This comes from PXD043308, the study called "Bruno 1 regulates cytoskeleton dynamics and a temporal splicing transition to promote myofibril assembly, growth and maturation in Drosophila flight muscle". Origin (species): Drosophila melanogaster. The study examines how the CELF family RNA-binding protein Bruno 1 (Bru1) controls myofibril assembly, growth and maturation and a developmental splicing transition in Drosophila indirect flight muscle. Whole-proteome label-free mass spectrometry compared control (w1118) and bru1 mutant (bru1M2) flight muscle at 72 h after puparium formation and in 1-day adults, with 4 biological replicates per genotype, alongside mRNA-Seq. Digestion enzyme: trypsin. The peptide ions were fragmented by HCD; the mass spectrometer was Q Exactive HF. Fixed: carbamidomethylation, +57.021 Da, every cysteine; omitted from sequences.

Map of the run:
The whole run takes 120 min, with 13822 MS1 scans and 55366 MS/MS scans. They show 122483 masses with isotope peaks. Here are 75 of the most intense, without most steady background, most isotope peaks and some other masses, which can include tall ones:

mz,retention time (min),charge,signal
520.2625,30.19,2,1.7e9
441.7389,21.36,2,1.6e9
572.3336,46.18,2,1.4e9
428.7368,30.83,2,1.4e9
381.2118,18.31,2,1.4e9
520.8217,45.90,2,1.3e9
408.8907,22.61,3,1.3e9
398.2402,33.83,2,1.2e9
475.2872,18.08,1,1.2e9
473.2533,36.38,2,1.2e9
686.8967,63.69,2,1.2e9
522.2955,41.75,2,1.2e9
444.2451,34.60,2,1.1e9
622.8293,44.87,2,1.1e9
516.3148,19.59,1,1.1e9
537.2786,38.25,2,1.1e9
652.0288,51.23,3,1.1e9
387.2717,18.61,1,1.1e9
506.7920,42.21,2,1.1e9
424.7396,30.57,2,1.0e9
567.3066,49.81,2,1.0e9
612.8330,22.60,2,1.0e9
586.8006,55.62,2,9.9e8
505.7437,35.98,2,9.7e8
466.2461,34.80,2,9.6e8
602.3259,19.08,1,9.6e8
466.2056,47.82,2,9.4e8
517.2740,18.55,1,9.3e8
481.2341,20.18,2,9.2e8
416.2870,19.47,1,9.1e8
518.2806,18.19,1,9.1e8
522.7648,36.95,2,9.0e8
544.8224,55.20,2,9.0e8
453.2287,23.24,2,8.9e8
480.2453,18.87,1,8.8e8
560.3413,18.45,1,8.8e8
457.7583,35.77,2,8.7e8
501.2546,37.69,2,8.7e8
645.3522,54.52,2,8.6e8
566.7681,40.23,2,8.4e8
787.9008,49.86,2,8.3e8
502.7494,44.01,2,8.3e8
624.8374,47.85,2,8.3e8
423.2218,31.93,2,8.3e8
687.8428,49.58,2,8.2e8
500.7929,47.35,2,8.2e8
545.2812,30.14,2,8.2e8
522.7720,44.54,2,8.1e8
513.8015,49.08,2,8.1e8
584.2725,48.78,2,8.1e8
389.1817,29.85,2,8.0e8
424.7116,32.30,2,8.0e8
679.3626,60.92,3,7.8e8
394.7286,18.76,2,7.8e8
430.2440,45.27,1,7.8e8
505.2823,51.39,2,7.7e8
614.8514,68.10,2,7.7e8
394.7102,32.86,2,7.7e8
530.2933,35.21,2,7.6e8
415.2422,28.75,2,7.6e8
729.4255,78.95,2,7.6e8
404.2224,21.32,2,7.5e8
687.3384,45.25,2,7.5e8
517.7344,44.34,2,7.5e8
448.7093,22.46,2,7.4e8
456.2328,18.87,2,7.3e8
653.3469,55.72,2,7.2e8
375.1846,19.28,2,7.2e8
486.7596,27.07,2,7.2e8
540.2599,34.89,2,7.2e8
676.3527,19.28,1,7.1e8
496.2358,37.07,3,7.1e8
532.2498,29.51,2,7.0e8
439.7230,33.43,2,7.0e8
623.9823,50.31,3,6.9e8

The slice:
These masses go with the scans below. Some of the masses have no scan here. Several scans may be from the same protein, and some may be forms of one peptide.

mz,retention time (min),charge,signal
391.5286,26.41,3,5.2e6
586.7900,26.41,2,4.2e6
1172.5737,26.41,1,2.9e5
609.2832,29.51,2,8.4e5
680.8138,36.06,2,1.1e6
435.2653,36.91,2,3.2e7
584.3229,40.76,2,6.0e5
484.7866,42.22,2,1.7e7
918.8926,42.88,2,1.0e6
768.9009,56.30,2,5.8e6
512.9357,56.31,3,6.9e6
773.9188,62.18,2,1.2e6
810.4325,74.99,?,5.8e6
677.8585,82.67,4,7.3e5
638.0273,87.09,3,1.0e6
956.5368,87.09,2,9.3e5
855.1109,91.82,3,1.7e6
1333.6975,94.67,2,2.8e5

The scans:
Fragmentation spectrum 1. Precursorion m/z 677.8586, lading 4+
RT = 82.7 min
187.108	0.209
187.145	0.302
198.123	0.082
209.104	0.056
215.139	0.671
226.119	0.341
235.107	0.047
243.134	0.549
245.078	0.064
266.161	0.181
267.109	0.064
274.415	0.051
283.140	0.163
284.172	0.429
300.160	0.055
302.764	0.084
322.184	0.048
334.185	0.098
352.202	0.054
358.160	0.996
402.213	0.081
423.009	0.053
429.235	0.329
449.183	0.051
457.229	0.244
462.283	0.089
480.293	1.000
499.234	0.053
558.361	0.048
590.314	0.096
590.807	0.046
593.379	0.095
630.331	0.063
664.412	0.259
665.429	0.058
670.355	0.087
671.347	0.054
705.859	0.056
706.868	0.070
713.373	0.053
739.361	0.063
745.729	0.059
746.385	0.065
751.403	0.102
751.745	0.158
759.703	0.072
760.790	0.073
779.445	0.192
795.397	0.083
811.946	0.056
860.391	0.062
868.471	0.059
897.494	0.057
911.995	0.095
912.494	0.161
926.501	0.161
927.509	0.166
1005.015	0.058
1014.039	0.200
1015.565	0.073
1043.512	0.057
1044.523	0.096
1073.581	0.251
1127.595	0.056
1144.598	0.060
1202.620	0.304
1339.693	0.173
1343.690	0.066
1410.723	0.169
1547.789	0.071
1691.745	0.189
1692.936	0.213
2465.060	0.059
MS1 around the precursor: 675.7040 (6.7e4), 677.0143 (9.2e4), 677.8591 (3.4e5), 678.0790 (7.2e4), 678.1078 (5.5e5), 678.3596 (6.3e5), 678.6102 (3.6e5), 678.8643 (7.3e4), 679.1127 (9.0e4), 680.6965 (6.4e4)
Candidates:
1. LEDVPQGFSLVLAHEFFDALPVHK: 0.99
Source protein: Protein arginine methyltransferase NDUFAF7 homolog, mitochondrial (CG17726, Q9VGR2)
Annotation: int(PQ-CO) (198.123), int(AH) (209.104), a2 (215.139), int(PQ) (226.119), int(FS) (235.107), b2 (243.134), int(ED) (245.078), y2-H2O (266.161), int(HE) (267.109), int(PQG) (283.140), y2 (284.172), int(PVH) (334.185), b3 (358.160), a4 (429.235), b4 (457.229), y4-H2O (462.283), y4 (480.293), y5 (593.379), y6 (664.412), y11^2 (670.355), y12^2 (705.859), b7 (739.361), y20^3 (751.403), y7 (779.445), y14^2 (811.946), y15^2 (868.471), y16^2 (911.995), y16^2+i (912.494), y8 (926.501), y8+i (927.509), y18^2 (1014.039), y9 (1073.581), y10 (1202.620), y11 (1339.693), y12 (1410.723)

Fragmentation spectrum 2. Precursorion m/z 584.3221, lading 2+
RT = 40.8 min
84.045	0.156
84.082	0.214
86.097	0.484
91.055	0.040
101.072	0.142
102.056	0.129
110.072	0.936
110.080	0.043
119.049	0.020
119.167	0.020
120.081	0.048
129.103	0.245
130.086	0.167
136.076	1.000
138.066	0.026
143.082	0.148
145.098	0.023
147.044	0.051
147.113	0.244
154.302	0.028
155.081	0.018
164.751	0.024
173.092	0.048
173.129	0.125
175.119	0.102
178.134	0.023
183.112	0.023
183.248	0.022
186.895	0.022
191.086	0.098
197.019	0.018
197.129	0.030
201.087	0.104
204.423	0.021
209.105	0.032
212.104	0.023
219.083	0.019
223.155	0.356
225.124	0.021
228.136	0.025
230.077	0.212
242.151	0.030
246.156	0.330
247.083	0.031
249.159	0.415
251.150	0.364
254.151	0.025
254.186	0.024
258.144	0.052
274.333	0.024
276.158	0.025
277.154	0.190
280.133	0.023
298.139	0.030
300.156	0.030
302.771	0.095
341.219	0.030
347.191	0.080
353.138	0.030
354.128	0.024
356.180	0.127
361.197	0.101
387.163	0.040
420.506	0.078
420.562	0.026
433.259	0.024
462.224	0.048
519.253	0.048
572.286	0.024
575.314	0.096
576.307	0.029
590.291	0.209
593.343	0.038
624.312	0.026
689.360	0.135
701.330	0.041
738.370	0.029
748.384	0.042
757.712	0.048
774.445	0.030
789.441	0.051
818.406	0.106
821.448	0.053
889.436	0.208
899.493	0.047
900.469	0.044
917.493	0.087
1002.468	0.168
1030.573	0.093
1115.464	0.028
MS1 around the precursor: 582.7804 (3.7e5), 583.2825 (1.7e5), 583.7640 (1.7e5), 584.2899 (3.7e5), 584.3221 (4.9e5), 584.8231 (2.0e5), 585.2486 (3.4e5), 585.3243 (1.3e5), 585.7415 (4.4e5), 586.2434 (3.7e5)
Candidates:
1. HLQTLLDAEK: 0.99
Source protein: Carbonyl reductase, isoform A (Ppdh, Q7K0F7)
Annotation: imm E-H2O (84.045), imm K-NH3 (84.082), imm L/I (86.097), imm Q (101.072), imm E (102.056), imm H (110.072), y1-H2O (129.103), y1-NH3 (130.086), y1 (147.113), a2 (223.155), b2 (251.150), y2-H2O (258.144), y2 (276.158), int(LDA) (300.156), y3 (347.191), b3-H2O (361.197), y4 (462.224), y5 (575.314), b5-NH3 (576.307), b5 (593.343), y7 (789.441), b7 (821.448), y8-H2O (899.493), y8-NH3 (900.469), y8 (917.493), y9 (1030.573)

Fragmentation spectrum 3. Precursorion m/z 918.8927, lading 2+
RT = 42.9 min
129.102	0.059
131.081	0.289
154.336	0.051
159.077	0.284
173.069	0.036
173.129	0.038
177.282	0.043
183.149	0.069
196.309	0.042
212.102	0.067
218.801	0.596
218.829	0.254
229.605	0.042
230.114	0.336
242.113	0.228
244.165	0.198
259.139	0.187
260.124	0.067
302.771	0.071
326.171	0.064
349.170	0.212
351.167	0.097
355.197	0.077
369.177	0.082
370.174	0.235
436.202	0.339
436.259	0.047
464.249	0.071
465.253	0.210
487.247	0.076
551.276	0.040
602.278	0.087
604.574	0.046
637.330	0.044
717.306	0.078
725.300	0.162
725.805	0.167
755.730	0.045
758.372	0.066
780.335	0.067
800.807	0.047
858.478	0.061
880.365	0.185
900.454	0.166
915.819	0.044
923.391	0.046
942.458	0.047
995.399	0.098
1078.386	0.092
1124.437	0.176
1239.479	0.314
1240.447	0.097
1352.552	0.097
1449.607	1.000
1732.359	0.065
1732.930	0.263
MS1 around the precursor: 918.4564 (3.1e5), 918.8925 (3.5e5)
Candidates:
1. SATQPLDEDYDDDQPK: 0.99
Source protein: Uncharacterized protein, isoform H (CG17926, M9NFP8)
Annotation: y1-H2O (129.102), a2 (131.081), b2 (159.077), int(TQ-H2O) (212.102), int(TQ) (230.114), b3-H2O (242.113), y2 (244.165), b3 (260.124), int(PLD) (326.171), y3-NH3 (355.197), b4-H2O (370.174), y4 (487.247), y5 (602.278), y6 (717.306), y12^2 (725.300), y12^2+i (725.805), y13-H2O^2 (780.335), y7 (880.365), y8 (995.399), y9 (1124.437), y10 (1239.479), y11 (1352.552), y12 (1449.607)

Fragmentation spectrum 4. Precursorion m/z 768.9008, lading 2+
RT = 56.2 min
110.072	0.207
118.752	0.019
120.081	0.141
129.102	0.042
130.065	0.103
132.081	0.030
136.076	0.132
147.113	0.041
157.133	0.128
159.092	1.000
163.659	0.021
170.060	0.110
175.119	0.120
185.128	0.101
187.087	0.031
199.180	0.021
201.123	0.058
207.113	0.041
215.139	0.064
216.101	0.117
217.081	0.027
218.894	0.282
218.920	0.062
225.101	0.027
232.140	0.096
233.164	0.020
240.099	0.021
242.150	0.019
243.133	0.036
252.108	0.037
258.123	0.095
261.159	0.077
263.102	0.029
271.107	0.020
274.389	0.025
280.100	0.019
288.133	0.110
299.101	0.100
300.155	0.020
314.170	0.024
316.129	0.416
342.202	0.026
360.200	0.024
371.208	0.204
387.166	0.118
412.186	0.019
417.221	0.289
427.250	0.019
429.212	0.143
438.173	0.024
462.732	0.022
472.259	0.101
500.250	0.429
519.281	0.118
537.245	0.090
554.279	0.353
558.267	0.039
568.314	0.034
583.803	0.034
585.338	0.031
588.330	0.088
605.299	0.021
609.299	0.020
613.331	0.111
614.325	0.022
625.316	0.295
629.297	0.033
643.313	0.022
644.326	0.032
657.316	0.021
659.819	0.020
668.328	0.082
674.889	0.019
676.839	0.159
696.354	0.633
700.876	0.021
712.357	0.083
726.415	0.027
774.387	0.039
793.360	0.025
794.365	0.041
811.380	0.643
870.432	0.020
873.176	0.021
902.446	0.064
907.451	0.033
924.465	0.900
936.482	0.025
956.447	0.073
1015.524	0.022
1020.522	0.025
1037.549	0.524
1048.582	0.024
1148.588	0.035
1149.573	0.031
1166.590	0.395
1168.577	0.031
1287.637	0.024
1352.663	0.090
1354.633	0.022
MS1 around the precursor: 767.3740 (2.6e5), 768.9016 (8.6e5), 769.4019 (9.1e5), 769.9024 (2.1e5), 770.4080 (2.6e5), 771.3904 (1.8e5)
Candidates:
1. LAWEILDAAHGQGR: 0.99
Source protein: Small ribosomal subunit protein uS7m (mRpS7, Q9VKX4)
Annotation: imm H (110.072), a2 (157.133), imm W (159.092), y1 (175.119), b2 (185.128), int(EI-CO) (215.139), y2 (232.140), int(EI) (243.133), int(AW) (258.123), int(WE-CO) (288.133), int(LDA) (300.155), int(WE) (316.129), int(ILD) (342.202), y3 (360.200), b3 (371.208), int(AWE) (387.166), y4 (417.221), int(WEI) (429.212), y9^2 (462.732), a4 (472.259), b4 (500.250), y10^2 (519.281), y5 (554.279), y11^2 (583.803), a5 (585.338), b5 (613.331), y6 (625.316), b12-H2O^2 (644.326), y12-NH3^2 (668.328), y12^2 (676.839), y7 (696.354), y13^2 (712.357), b6 (726.415), y8 (811.380), y9 (924.465), y10-NH3 (1020.522), y10 (1037.549), y11-H2O (1148.588), y11-NH3 (1149.573), y11 (1166.590), b12-H2O (1287.637), y12 (1352.663)

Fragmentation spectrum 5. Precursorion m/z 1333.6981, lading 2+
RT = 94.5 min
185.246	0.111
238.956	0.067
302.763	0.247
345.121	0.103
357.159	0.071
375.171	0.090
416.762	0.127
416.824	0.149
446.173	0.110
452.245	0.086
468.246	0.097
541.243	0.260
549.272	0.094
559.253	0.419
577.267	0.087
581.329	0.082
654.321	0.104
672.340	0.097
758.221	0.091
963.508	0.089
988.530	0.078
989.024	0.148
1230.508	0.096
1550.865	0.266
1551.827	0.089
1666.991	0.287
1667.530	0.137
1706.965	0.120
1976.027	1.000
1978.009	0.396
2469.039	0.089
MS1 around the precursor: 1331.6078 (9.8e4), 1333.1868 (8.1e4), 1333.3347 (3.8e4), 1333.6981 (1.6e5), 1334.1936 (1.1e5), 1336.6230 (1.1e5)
Candidates: no confident match

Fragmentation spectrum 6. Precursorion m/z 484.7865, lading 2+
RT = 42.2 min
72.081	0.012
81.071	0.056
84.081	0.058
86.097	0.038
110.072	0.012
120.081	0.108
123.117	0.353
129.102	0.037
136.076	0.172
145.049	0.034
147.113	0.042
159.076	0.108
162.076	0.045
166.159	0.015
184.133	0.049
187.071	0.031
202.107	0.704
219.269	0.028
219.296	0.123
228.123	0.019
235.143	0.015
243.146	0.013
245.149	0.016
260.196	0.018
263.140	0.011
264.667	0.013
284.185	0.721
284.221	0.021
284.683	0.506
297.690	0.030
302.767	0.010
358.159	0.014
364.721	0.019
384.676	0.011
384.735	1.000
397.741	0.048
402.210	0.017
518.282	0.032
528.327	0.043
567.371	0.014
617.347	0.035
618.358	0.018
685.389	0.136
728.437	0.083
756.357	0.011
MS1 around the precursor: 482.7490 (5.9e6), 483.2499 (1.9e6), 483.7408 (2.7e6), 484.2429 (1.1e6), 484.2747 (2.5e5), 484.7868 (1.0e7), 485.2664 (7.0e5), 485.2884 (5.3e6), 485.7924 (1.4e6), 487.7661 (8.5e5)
Candidates: unassigned

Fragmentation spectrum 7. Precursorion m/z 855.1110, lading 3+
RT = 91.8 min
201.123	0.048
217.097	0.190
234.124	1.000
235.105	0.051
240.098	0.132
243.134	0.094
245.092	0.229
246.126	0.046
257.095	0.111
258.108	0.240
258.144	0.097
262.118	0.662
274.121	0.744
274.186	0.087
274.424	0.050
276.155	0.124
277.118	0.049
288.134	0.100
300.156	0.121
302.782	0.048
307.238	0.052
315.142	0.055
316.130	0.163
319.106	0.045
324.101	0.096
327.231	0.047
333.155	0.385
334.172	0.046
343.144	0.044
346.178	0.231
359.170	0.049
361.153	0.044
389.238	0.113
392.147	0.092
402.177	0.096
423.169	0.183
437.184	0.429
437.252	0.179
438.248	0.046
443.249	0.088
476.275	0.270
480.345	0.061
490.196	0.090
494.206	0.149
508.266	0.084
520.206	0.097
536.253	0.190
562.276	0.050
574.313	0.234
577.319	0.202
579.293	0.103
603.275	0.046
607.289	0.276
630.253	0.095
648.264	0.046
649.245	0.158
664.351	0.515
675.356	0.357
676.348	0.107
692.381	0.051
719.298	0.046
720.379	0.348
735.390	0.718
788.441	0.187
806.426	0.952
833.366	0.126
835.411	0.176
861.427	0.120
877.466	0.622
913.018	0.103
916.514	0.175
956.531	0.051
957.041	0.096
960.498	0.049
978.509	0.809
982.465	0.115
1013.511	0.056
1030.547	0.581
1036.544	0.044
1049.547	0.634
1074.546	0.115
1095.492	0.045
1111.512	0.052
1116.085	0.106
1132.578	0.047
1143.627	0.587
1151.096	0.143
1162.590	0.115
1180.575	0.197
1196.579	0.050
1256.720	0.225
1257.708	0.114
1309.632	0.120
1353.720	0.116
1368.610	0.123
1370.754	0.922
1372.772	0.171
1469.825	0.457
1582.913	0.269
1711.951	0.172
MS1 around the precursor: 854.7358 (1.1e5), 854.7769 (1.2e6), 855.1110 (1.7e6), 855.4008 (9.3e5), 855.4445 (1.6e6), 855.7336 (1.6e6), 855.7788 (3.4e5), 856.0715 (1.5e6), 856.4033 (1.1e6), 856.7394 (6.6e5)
Candidates:
1. NFASACSLELVNIINQLTHYVR selected as M+1: 0.99
Source protein: Uncharacterized protein, isoform H (CG17926, M9NFP8)
Annotation: a2 (234.124), b2-NH3 (245.092), b2 (262.118), y2 (274.186), b3-H2O (315.142), b3-NH3 (316.130), int(SAC) (319.106), b3 (333.155), int(CSL-H2O) (343.144), int(CSL) (361.153), b4-H2O (402.177), y3 (437.252), int(SLEL) (443.249), int(CSLE) (490.196), y4 (574.313), y5 (675.356), y6 (788.441), b8-H2O (833.366), y15^2 (913.018), y7 (916.514), y16^2 (956.531), y16^2+i (957.041), y8-NH3 (1013.511), y8 (1030.547), y17^2 (1036.544), y9 (1143.627), y20^2 (1151.096), y10 (1256.720), y11-NH3 (1353.720), y11 (1370.754), y12 (1469.825), y13 (1582.913), y14 (1711.951)

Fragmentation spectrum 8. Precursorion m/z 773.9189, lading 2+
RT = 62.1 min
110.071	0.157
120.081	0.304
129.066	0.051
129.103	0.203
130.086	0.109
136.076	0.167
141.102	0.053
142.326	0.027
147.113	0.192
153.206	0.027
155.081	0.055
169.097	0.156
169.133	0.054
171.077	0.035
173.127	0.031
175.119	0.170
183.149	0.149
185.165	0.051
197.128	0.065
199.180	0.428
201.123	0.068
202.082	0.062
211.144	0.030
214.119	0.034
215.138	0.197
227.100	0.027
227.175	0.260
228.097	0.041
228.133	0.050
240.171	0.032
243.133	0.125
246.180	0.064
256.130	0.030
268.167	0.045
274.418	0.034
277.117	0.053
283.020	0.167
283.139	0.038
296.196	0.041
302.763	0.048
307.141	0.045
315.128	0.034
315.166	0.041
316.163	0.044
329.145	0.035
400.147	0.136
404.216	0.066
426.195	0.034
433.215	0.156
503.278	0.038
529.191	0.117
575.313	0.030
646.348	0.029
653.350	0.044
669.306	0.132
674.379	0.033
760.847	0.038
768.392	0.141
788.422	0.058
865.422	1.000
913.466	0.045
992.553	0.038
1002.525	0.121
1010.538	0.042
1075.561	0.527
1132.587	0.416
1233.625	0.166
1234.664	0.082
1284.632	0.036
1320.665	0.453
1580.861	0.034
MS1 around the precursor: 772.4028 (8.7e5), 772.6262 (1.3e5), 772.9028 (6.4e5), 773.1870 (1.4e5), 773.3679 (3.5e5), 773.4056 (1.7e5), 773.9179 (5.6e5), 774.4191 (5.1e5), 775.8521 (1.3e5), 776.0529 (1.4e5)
Candidates:
1. ILSTGPIPVAEYMR: 0.99
Source protein: Protein arginine methyltransferase NDUFAF7 homolog, mitochondrial (CG17726, Q9VGR2)
Annotation: imm Y (136.076), int(GP) (155.081), int(PV-CO) (169.133), int(LS-CO) (173.127), y1 (175.119), int(PI-CO) (183.149), int(PV) (197.128), a2 (199.180), int(LS) (201.123), int(PI) (211.144), b2 (227.175), int(TGP) (256.130), int(GPI) (268.167), b3-H2O (296.196), y7^2 (433.215), y5 (669.306), y7 (865.422), y9 (1075.561), y10 (1132.587), y11 (1233.625), y12 (1320.665)

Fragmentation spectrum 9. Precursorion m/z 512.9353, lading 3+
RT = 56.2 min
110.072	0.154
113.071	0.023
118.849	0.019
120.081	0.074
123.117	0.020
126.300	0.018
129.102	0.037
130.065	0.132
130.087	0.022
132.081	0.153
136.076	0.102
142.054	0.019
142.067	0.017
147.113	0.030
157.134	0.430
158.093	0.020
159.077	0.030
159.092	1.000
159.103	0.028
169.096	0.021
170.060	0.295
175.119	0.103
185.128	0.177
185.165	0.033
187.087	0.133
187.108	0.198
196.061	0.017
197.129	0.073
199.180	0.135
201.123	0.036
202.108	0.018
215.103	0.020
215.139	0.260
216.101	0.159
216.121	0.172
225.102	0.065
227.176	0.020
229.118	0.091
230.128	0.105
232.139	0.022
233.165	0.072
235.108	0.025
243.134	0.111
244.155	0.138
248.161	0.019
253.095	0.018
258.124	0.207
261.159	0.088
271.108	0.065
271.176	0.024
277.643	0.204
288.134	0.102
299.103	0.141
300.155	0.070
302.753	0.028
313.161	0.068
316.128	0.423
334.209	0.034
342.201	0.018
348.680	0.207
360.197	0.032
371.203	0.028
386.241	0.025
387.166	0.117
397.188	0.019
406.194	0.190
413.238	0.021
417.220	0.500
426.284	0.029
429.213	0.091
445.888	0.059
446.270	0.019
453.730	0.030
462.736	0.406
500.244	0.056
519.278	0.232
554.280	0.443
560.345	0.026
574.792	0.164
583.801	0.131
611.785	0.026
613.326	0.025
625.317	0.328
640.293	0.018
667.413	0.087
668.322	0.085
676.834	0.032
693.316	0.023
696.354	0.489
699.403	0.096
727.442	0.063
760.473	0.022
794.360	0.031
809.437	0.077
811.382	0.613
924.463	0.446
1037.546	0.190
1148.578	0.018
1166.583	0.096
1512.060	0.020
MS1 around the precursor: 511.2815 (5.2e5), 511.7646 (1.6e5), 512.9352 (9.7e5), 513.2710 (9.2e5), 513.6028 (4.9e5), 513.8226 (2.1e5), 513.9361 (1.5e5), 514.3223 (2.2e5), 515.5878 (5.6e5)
The same neutral mass as scan 4, in a different charge state and at about the same time. Shared peaks include scan 4's y8, y9, y9^2, y10, y10^2, y11, y11^2 and y12^2.
Candidates:
1. LAWEILDAAHGQGR: 0.99
Source protein: Small ribosomal subunit protein uS7m (mRpS7, Q9VKX4)
Annotation: imm H (110.072), a2 (157.134), y1-NH3 (158.093), imm W (159.092), y1 (175.119), b2 (185.128), int(IL-CO) (199.180), int(LD-CO) (201.123), int(EI-CO) (215.139), int(IL) (227.176), int(LD) (229.118), int(AW-CO) (230.128), y2 (232.139), int(EI) (243.134), int(AW) (258.124), y5^2 (277.643), int(WE-CO) (288.134), int(LDA) (300.155), y6^2 (313.161), int(WE) (316.128), int(ILD) (342.201), y7^2 (348.680), y3 (360.197), b3 (371.203), int(AWE) (387.166), y8-H2O^2 (397.188), y8^2 (406.194), int(ILDA) (413.238), y4 (417.220), int(WEI) (429.213), y9-H2O^2 (453.730), y9^2 (462.736), b4 (500.244), y10^2 (519.278), y5 (554.280), y11-H2O^2 (574.792), y11^2 (583.801), b5 (613.326), y6 (625.317), y12-NH3^2 (668.322), y12^2 (676.834), y7 (696.354), y8-NH3 (794.360), y8 (811.382), y9 (924.463), y10 (1037.546), y11-H2O (1148.578), y11 (1166.583)

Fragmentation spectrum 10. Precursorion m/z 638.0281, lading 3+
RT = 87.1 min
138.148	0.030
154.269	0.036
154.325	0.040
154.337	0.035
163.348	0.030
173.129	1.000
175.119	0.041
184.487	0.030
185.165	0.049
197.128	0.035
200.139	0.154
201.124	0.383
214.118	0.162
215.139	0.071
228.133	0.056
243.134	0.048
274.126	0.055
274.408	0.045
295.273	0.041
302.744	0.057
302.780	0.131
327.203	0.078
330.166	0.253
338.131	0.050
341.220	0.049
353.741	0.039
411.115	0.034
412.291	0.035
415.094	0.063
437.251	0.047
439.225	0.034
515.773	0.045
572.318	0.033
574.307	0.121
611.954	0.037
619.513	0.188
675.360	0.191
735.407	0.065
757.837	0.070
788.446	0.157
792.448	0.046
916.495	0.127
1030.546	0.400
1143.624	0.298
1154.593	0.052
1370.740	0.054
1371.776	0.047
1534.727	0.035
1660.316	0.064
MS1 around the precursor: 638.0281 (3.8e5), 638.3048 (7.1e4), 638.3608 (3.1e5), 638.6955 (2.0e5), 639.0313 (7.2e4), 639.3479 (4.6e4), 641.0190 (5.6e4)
Candidates:
1. SLELVNIINQLTHYVR: 0.99
Source protein: Uncharacterized protein, isoform H (CG17926, M9NFP8)
Annotation: a2 (173.129), y1 (175.119), int(LT-H2O) (197.128), int(NI-CO) (200.139), b2 (201.124), int(VN) (214.118), int(LT) (215.139), int(NI) (228.133), int(LE) (243.134), int(LVN) (327.203), b3 (330.166), int(NII) (341.220), y3 (437.251), y8^2 (515.773), y9^2 (572.318), y4 (574.307), y5 (675.360), y12^2 (735.407), y6 (788.446), y7 (916.495), y8 (1030.546), y9 (1143.624), y11 (1370.740)

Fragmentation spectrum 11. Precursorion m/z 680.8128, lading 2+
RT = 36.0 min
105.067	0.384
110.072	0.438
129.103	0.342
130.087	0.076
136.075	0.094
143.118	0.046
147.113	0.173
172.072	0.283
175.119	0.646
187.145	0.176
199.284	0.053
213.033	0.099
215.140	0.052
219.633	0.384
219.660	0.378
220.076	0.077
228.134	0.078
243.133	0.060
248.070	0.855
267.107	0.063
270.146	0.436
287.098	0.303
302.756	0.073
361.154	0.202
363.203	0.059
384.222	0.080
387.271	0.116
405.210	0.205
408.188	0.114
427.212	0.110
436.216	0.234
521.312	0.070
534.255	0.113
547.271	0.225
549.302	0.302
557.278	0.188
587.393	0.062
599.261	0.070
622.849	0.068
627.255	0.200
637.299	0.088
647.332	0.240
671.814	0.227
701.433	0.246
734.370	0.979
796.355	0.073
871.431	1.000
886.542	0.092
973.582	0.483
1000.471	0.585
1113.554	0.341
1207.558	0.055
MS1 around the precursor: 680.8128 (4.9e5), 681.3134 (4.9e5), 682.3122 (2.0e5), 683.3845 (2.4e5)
Candidates:
1. SCLEHSLETER: 0.99
Source protein: Protein arginine methyltransferase NDUFAF7 homolog, mitochondrial (CG17726, Q9VGR2)
Annotation: imm H (110.072), y1 (175.119), int(LE-CO) (215.140), a2 (220.076), int(LE) (243.133), b2 (248.070), int(EH) (267.107), b3 (361.154), y3 (405.210), y7-H2O^2 (427.212), y7^2 (436.216), y4 (534.255), y9^2 (557.278), a5 (599.261), b5 (627.255), y10^2 (637.299), y5 (647.332), precursor-H2O^2 (671.814), y6 (734.370), y7 (871.431), y8 (1000.471), y9 (1113.554)

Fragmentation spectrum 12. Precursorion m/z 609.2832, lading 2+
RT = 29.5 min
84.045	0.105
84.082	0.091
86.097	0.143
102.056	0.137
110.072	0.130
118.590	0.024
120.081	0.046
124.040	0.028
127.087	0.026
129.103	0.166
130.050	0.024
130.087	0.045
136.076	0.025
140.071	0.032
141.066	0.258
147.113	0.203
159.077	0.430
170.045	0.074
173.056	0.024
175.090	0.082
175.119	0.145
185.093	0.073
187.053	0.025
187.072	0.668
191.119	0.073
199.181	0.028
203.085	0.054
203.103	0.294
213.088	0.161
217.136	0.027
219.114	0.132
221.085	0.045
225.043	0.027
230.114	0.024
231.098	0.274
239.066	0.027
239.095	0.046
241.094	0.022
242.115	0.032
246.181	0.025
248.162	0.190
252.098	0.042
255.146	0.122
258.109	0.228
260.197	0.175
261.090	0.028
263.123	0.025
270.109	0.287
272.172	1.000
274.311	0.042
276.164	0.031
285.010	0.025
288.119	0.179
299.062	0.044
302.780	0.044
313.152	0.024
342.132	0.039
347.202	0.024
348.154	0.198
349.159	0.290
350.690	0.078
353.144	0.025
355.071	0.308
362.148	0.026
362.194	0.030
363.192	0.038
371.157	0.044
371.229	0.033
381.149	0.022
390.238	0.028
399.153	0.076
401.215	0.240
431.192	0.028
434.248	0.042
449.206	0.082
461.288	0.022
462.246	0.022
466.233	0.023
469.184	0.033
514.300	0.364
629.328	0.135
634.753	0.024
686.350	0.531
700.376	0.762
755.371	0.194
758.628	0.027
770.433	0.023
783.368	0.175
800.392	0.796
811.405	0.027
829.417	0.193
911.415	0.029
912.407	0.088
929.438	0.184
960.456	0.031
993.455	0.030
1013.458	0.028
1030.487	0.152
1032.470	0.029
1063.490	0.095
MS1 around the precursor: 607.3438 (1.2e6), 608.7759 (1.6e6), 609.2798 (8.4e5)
Candidates:
1. GEAMEPQQATR: 0.90
Source protein: Uncharacterized protein, isoform H (CG17926, M9NFP8)
Annotation: imm E-H2O (84.045), imm E (102.056), a2 (159.077), y1 (175.119), b2 (187.072), a3 (230.114), b3 (258.109), y2 (276.164), y3 (347.202), y6^2 (350.690), y6 (700.376), y7-H2O (811.405), y7 (829.417), y8 (960.456)
Probable co-eluting peptide: GETENGDIEPR (2+, m/z 608.78): y2 (272.172), b3 (288.119), y3 (401.215), y4 (514.300), y5 (629.328), y6 (686.350), y7 (800.392), y8 (929.438), y9 (1030.487)

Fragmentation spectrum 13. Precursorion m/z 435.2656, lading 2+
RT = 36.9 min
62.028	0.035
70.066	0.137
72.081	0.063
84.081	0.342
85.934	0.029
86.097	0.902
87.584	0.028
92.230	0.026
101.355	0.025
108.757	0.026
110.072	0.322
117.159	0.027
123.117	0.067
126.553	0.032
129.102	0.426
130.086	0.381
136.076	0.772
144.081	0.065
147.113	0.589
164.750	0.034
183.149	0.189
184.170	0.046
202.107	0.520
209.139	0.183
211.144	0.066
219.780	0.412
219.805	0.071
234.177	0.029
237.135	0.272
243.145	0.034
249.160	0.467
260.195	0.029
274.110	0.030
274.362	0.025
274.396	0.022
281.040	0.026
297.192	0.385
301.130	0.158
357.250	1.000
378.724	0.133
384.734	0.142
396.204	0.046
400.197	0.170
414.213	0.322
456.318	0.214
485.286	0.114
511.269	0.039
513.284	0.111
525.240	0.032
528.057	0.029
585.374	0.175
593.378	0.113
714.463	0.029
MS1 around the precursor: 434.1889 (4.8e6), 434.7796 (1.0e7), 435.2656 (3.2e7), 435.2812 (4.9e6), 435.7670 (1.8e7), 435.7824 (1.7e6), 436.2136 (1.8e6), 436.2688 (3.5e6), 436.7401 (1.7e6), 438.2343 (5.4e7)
Candidates:
1. LYHVPIK: 0.99
Source protein: Small ribosomal subunit protein uS7m (mRpS7, Q9VKX4)
Annotation: imm P (70.066), imm V (72.081), imm K-NH3 (84.081), imm L/I (86.097), imm H (110.072), y1-H2O (129.102), y1-NH3 (130.086), imm Y (136.076), y1 (147.113), int(PI-CO) (183.149), int(HV-CO) (209.139), int(PI) (211.144), int(HV) (237.135), a2 (249.160), y2 (260.195), y5^2 (297.192), int(YH) (301.130), y3 (357.250), y6^2 (378.724), b3-H2O (396.204), int(YHV) (400.197), b3 (414.213), y4 (456.318), a4 (485.286), b4 (513.284), y5 (593.378)

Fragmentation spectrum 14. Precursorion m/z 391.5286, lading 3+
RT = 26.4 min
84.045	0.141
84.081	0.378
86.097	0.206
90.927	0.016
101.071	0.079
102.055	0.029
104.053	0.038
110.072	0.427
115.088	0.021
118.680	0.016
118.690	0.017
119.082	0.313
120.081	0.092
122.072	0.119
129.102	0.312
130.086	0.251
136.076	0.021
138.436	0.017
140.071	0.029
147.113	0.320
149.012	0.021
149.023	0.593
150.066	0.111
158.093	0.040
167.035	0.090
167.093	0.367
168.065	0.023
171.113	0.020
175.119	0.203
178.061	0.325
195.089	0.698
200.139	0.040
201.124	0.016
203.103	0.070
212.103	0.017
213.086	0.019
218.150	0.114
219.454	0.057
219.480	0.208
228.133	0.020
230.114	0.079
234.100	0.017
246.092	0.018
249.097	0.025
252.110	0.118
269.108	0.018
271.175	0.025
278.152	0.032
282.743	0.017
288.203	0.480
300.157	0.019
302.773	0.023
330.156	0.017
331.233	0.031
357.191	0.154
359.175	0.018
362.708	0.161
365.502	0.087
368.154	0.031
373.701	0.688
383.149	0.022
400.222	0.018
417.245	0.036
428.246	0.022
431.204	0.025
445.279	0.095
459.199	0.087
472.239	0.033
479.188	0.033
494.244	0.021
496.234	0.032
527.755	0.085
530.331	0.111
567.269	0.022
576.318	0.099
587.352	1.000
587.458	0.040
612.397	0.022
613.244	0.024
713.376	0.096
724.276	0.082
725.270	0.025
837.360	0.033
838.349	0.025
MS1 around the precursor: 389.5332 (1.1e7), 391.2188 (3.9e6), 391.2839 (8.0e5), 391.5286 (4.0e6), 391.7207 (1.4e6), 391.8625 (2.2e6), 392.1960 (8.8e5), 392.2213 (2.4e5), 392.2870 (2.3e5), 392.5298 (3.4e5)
Candidates:
1. TQTEHMNLAK: 0.99
Source protein: Small ribosomal subunit protein uS7m (mRpS7, Q9VKX4)
Annotation: imm E-H2O (84.045), imm K-NH3 (84.081), imm L/I (86.097), imm Q (101.071), imm E (102.055), imm M (104.053), imm H (110.072), y1-H2O (129.102), y1-NH3 (130.086), y1 (147.113), y2-H2O (200.139), y2-NH3 (201.124), b2-H2O (212.103), b2-NH3 (213.086), y2 (218.150), b2 (230.114), y3 (331.233), y6^2 (357.191), int(MNL) (359.175), int(TEH) (368.154), int(HMN) (383.149), y4-NH3 (428.246), y4 (445.279), y8^2 (472.239), int(HMNL) (496.234), y9-NH3^2 (527.755), y5 (576.318), y6 (713.376)
Probable co-eluting peptide: GHGLEIR (2+, m/z 391.22): y1 (175.119), b2 (195.089), b3 (252.110), y2 (288.203), y3 (417.245), y4 (530.331), y5 (587.352)

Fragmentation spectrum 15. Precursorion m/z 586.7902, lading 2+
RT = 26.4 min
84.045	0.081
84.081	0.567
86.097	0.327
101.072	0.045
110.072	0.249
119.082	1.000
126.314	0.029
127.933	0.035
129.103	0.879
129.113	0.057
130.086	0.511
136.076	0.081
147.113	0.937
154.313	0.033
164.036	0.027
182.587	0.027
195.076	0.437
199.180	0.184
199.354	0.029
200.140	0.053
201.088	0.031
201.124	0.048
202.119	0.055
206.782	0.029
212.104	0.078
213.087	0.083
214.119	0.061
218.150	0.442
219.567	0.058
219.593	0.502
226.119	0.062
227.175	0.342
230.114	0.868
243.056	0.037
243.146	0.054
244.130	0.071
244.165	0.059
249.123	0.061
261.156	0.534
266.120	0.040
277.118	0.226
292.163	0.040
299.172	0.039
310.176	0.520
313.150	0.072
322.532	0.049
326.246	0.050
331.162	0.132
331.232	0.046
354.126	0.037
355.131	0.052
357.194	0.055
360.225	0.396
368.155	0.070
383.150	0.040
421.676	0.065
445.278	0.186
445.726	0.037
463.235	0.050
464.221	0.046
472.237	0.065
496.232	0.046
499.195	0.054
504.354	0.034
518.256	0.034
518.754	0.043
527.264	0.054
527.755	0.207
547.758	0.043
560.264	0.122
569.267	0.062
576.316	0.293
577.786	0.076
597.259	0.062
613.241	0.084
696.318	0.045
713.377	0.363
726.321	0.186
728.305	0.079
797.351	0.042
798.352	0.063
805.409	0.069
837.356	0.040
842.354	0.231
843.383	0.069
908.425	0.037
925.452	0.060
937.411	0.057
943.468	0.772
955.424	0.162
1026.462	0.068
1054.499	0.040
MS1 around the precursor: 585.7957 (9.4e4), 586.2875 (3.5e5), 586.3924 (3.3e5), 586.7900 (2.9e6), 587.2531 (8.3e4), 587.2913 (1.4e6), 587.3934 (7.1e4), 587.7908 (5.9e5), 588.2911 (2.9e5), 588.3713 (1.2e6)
The same neutral mass as scan 14, at another charge and at about the same time. The peaks in common include that scan's y1, y2, y3, y4, y5, y6, y6^2 and y8^2.
Candidates:
1. TQTEHMNLAK: 0.99
Source protein: Small ribosomal subunit protein uS7m (mRpS7, Q9VKX4)
Annotation: imm E-H2O (84.045), imm K-NH3 (84.081), imm L/I (86.097), imm Q (101.072), imm H (110.072), y1-H2O (129.103), y1-NH3 (130.086), y1 (147.113), y2-H2O (200.140), y2-NH3 (201.124), a2 (202.119), b2-H2O (212.104), b2-NH3 (213.087), y2 (218.150), b2 (230.114), int(NLA) (299.172), b3-H2O (313.150), b3 (331.162), y3 (331.232), y6^2 (357.194), int(TEH) (368.155), int(HMN) (383.150), b7^2 (421.676), y4 (445.278), y8-H2O^2 (463.235), y8^2 (472.237), int(HMNL) (496.232), int(TEHM) (499.195), y9-H2O^2 (527.264), y9-NH3^2 (527.755), a5 (569.267), y5 (576.316), precursor-H2O^2 (577.786), b5 (597.259), y6 (713.377), b6 (728.305), b7 (842.354), y8-H2O (925.452), b8-H2O (937.411), y8 (943.468), b8 (955.424), b9 (1026.462), y9-NH3 (1054.499)

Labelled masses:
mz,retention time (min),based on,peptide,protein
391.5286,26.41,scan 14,TQTEHMNLAK,mRpS7
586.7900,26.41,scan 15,TQTEHMNLAK,mRpS7
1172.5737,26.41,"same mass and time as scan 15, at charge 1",TQTEHMNLAK,mRpS7
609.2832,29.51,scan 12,GEAMEPQQATR,"Uncharacterized protein, isoform H (M9NFP8)"
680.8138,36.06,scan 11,SCLEHSLETER,CG17726
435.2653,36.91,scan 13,LYHVPIK,mRpS7
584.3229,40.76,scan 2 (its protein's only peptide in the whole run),HLQTLLDAEK,Ppdh (rests on one peptide)
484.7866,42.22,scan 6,no label,-
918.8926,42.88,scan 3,SATQPLDEDYDDDQPK,"Uncharacterized protein, isoform H (M9NFP8)"
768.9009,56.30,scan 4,LAWEILDAAHGQGR,mRpS7
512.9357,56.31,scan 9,LAWEILDAAHGQGR,mRpS7
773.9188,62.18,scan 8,ILSTGPIPVAEYMR,CG17726
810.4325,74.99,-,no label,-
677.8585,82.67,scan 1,LEDVPQGFSLVLAHEFFDALPVHK,CG17726
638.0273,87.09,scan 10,SLELVNIINQLTHYVR,"Uncharacterized protein, isoform H (M9NFP8)"
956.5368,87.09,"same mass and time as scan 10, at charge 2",SLELVNIINQLTHYVR,"Uncharacterized protein, isoform H (M9NFP8)"
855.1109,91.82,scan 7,NFASACSLELVNIINQLTHYVR selected as M+1,"Uncharacterized protein, isoform H (M9NFP8)"
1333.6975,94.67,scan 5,no label,-

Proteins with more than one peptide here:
- Scans 1, 8 and 11: 3 peptides of Protein arginine methyltransferase NDUFAF7 homolog, mitochondrial (CG17726, Q9VGR2). These scans cover residues 60-73, 208-231 and 281-291 of its 437 residues.
- Scans 3, 7, 10 and 12: 4 peptides of Uncharacterized protein, isoform H (CG17926, M9NFP8). These scans cover residues 2440-2455 and 2463-2495 of its 2540 residues.
- Scans 4, 9, 13, 14 and 15: 3 peptides of Small ribosomal subunit protein uS7m (mRpS7, Q9VKX4). These scans cover residues 47-53, 99-108 and 181-194 of its 218 residues.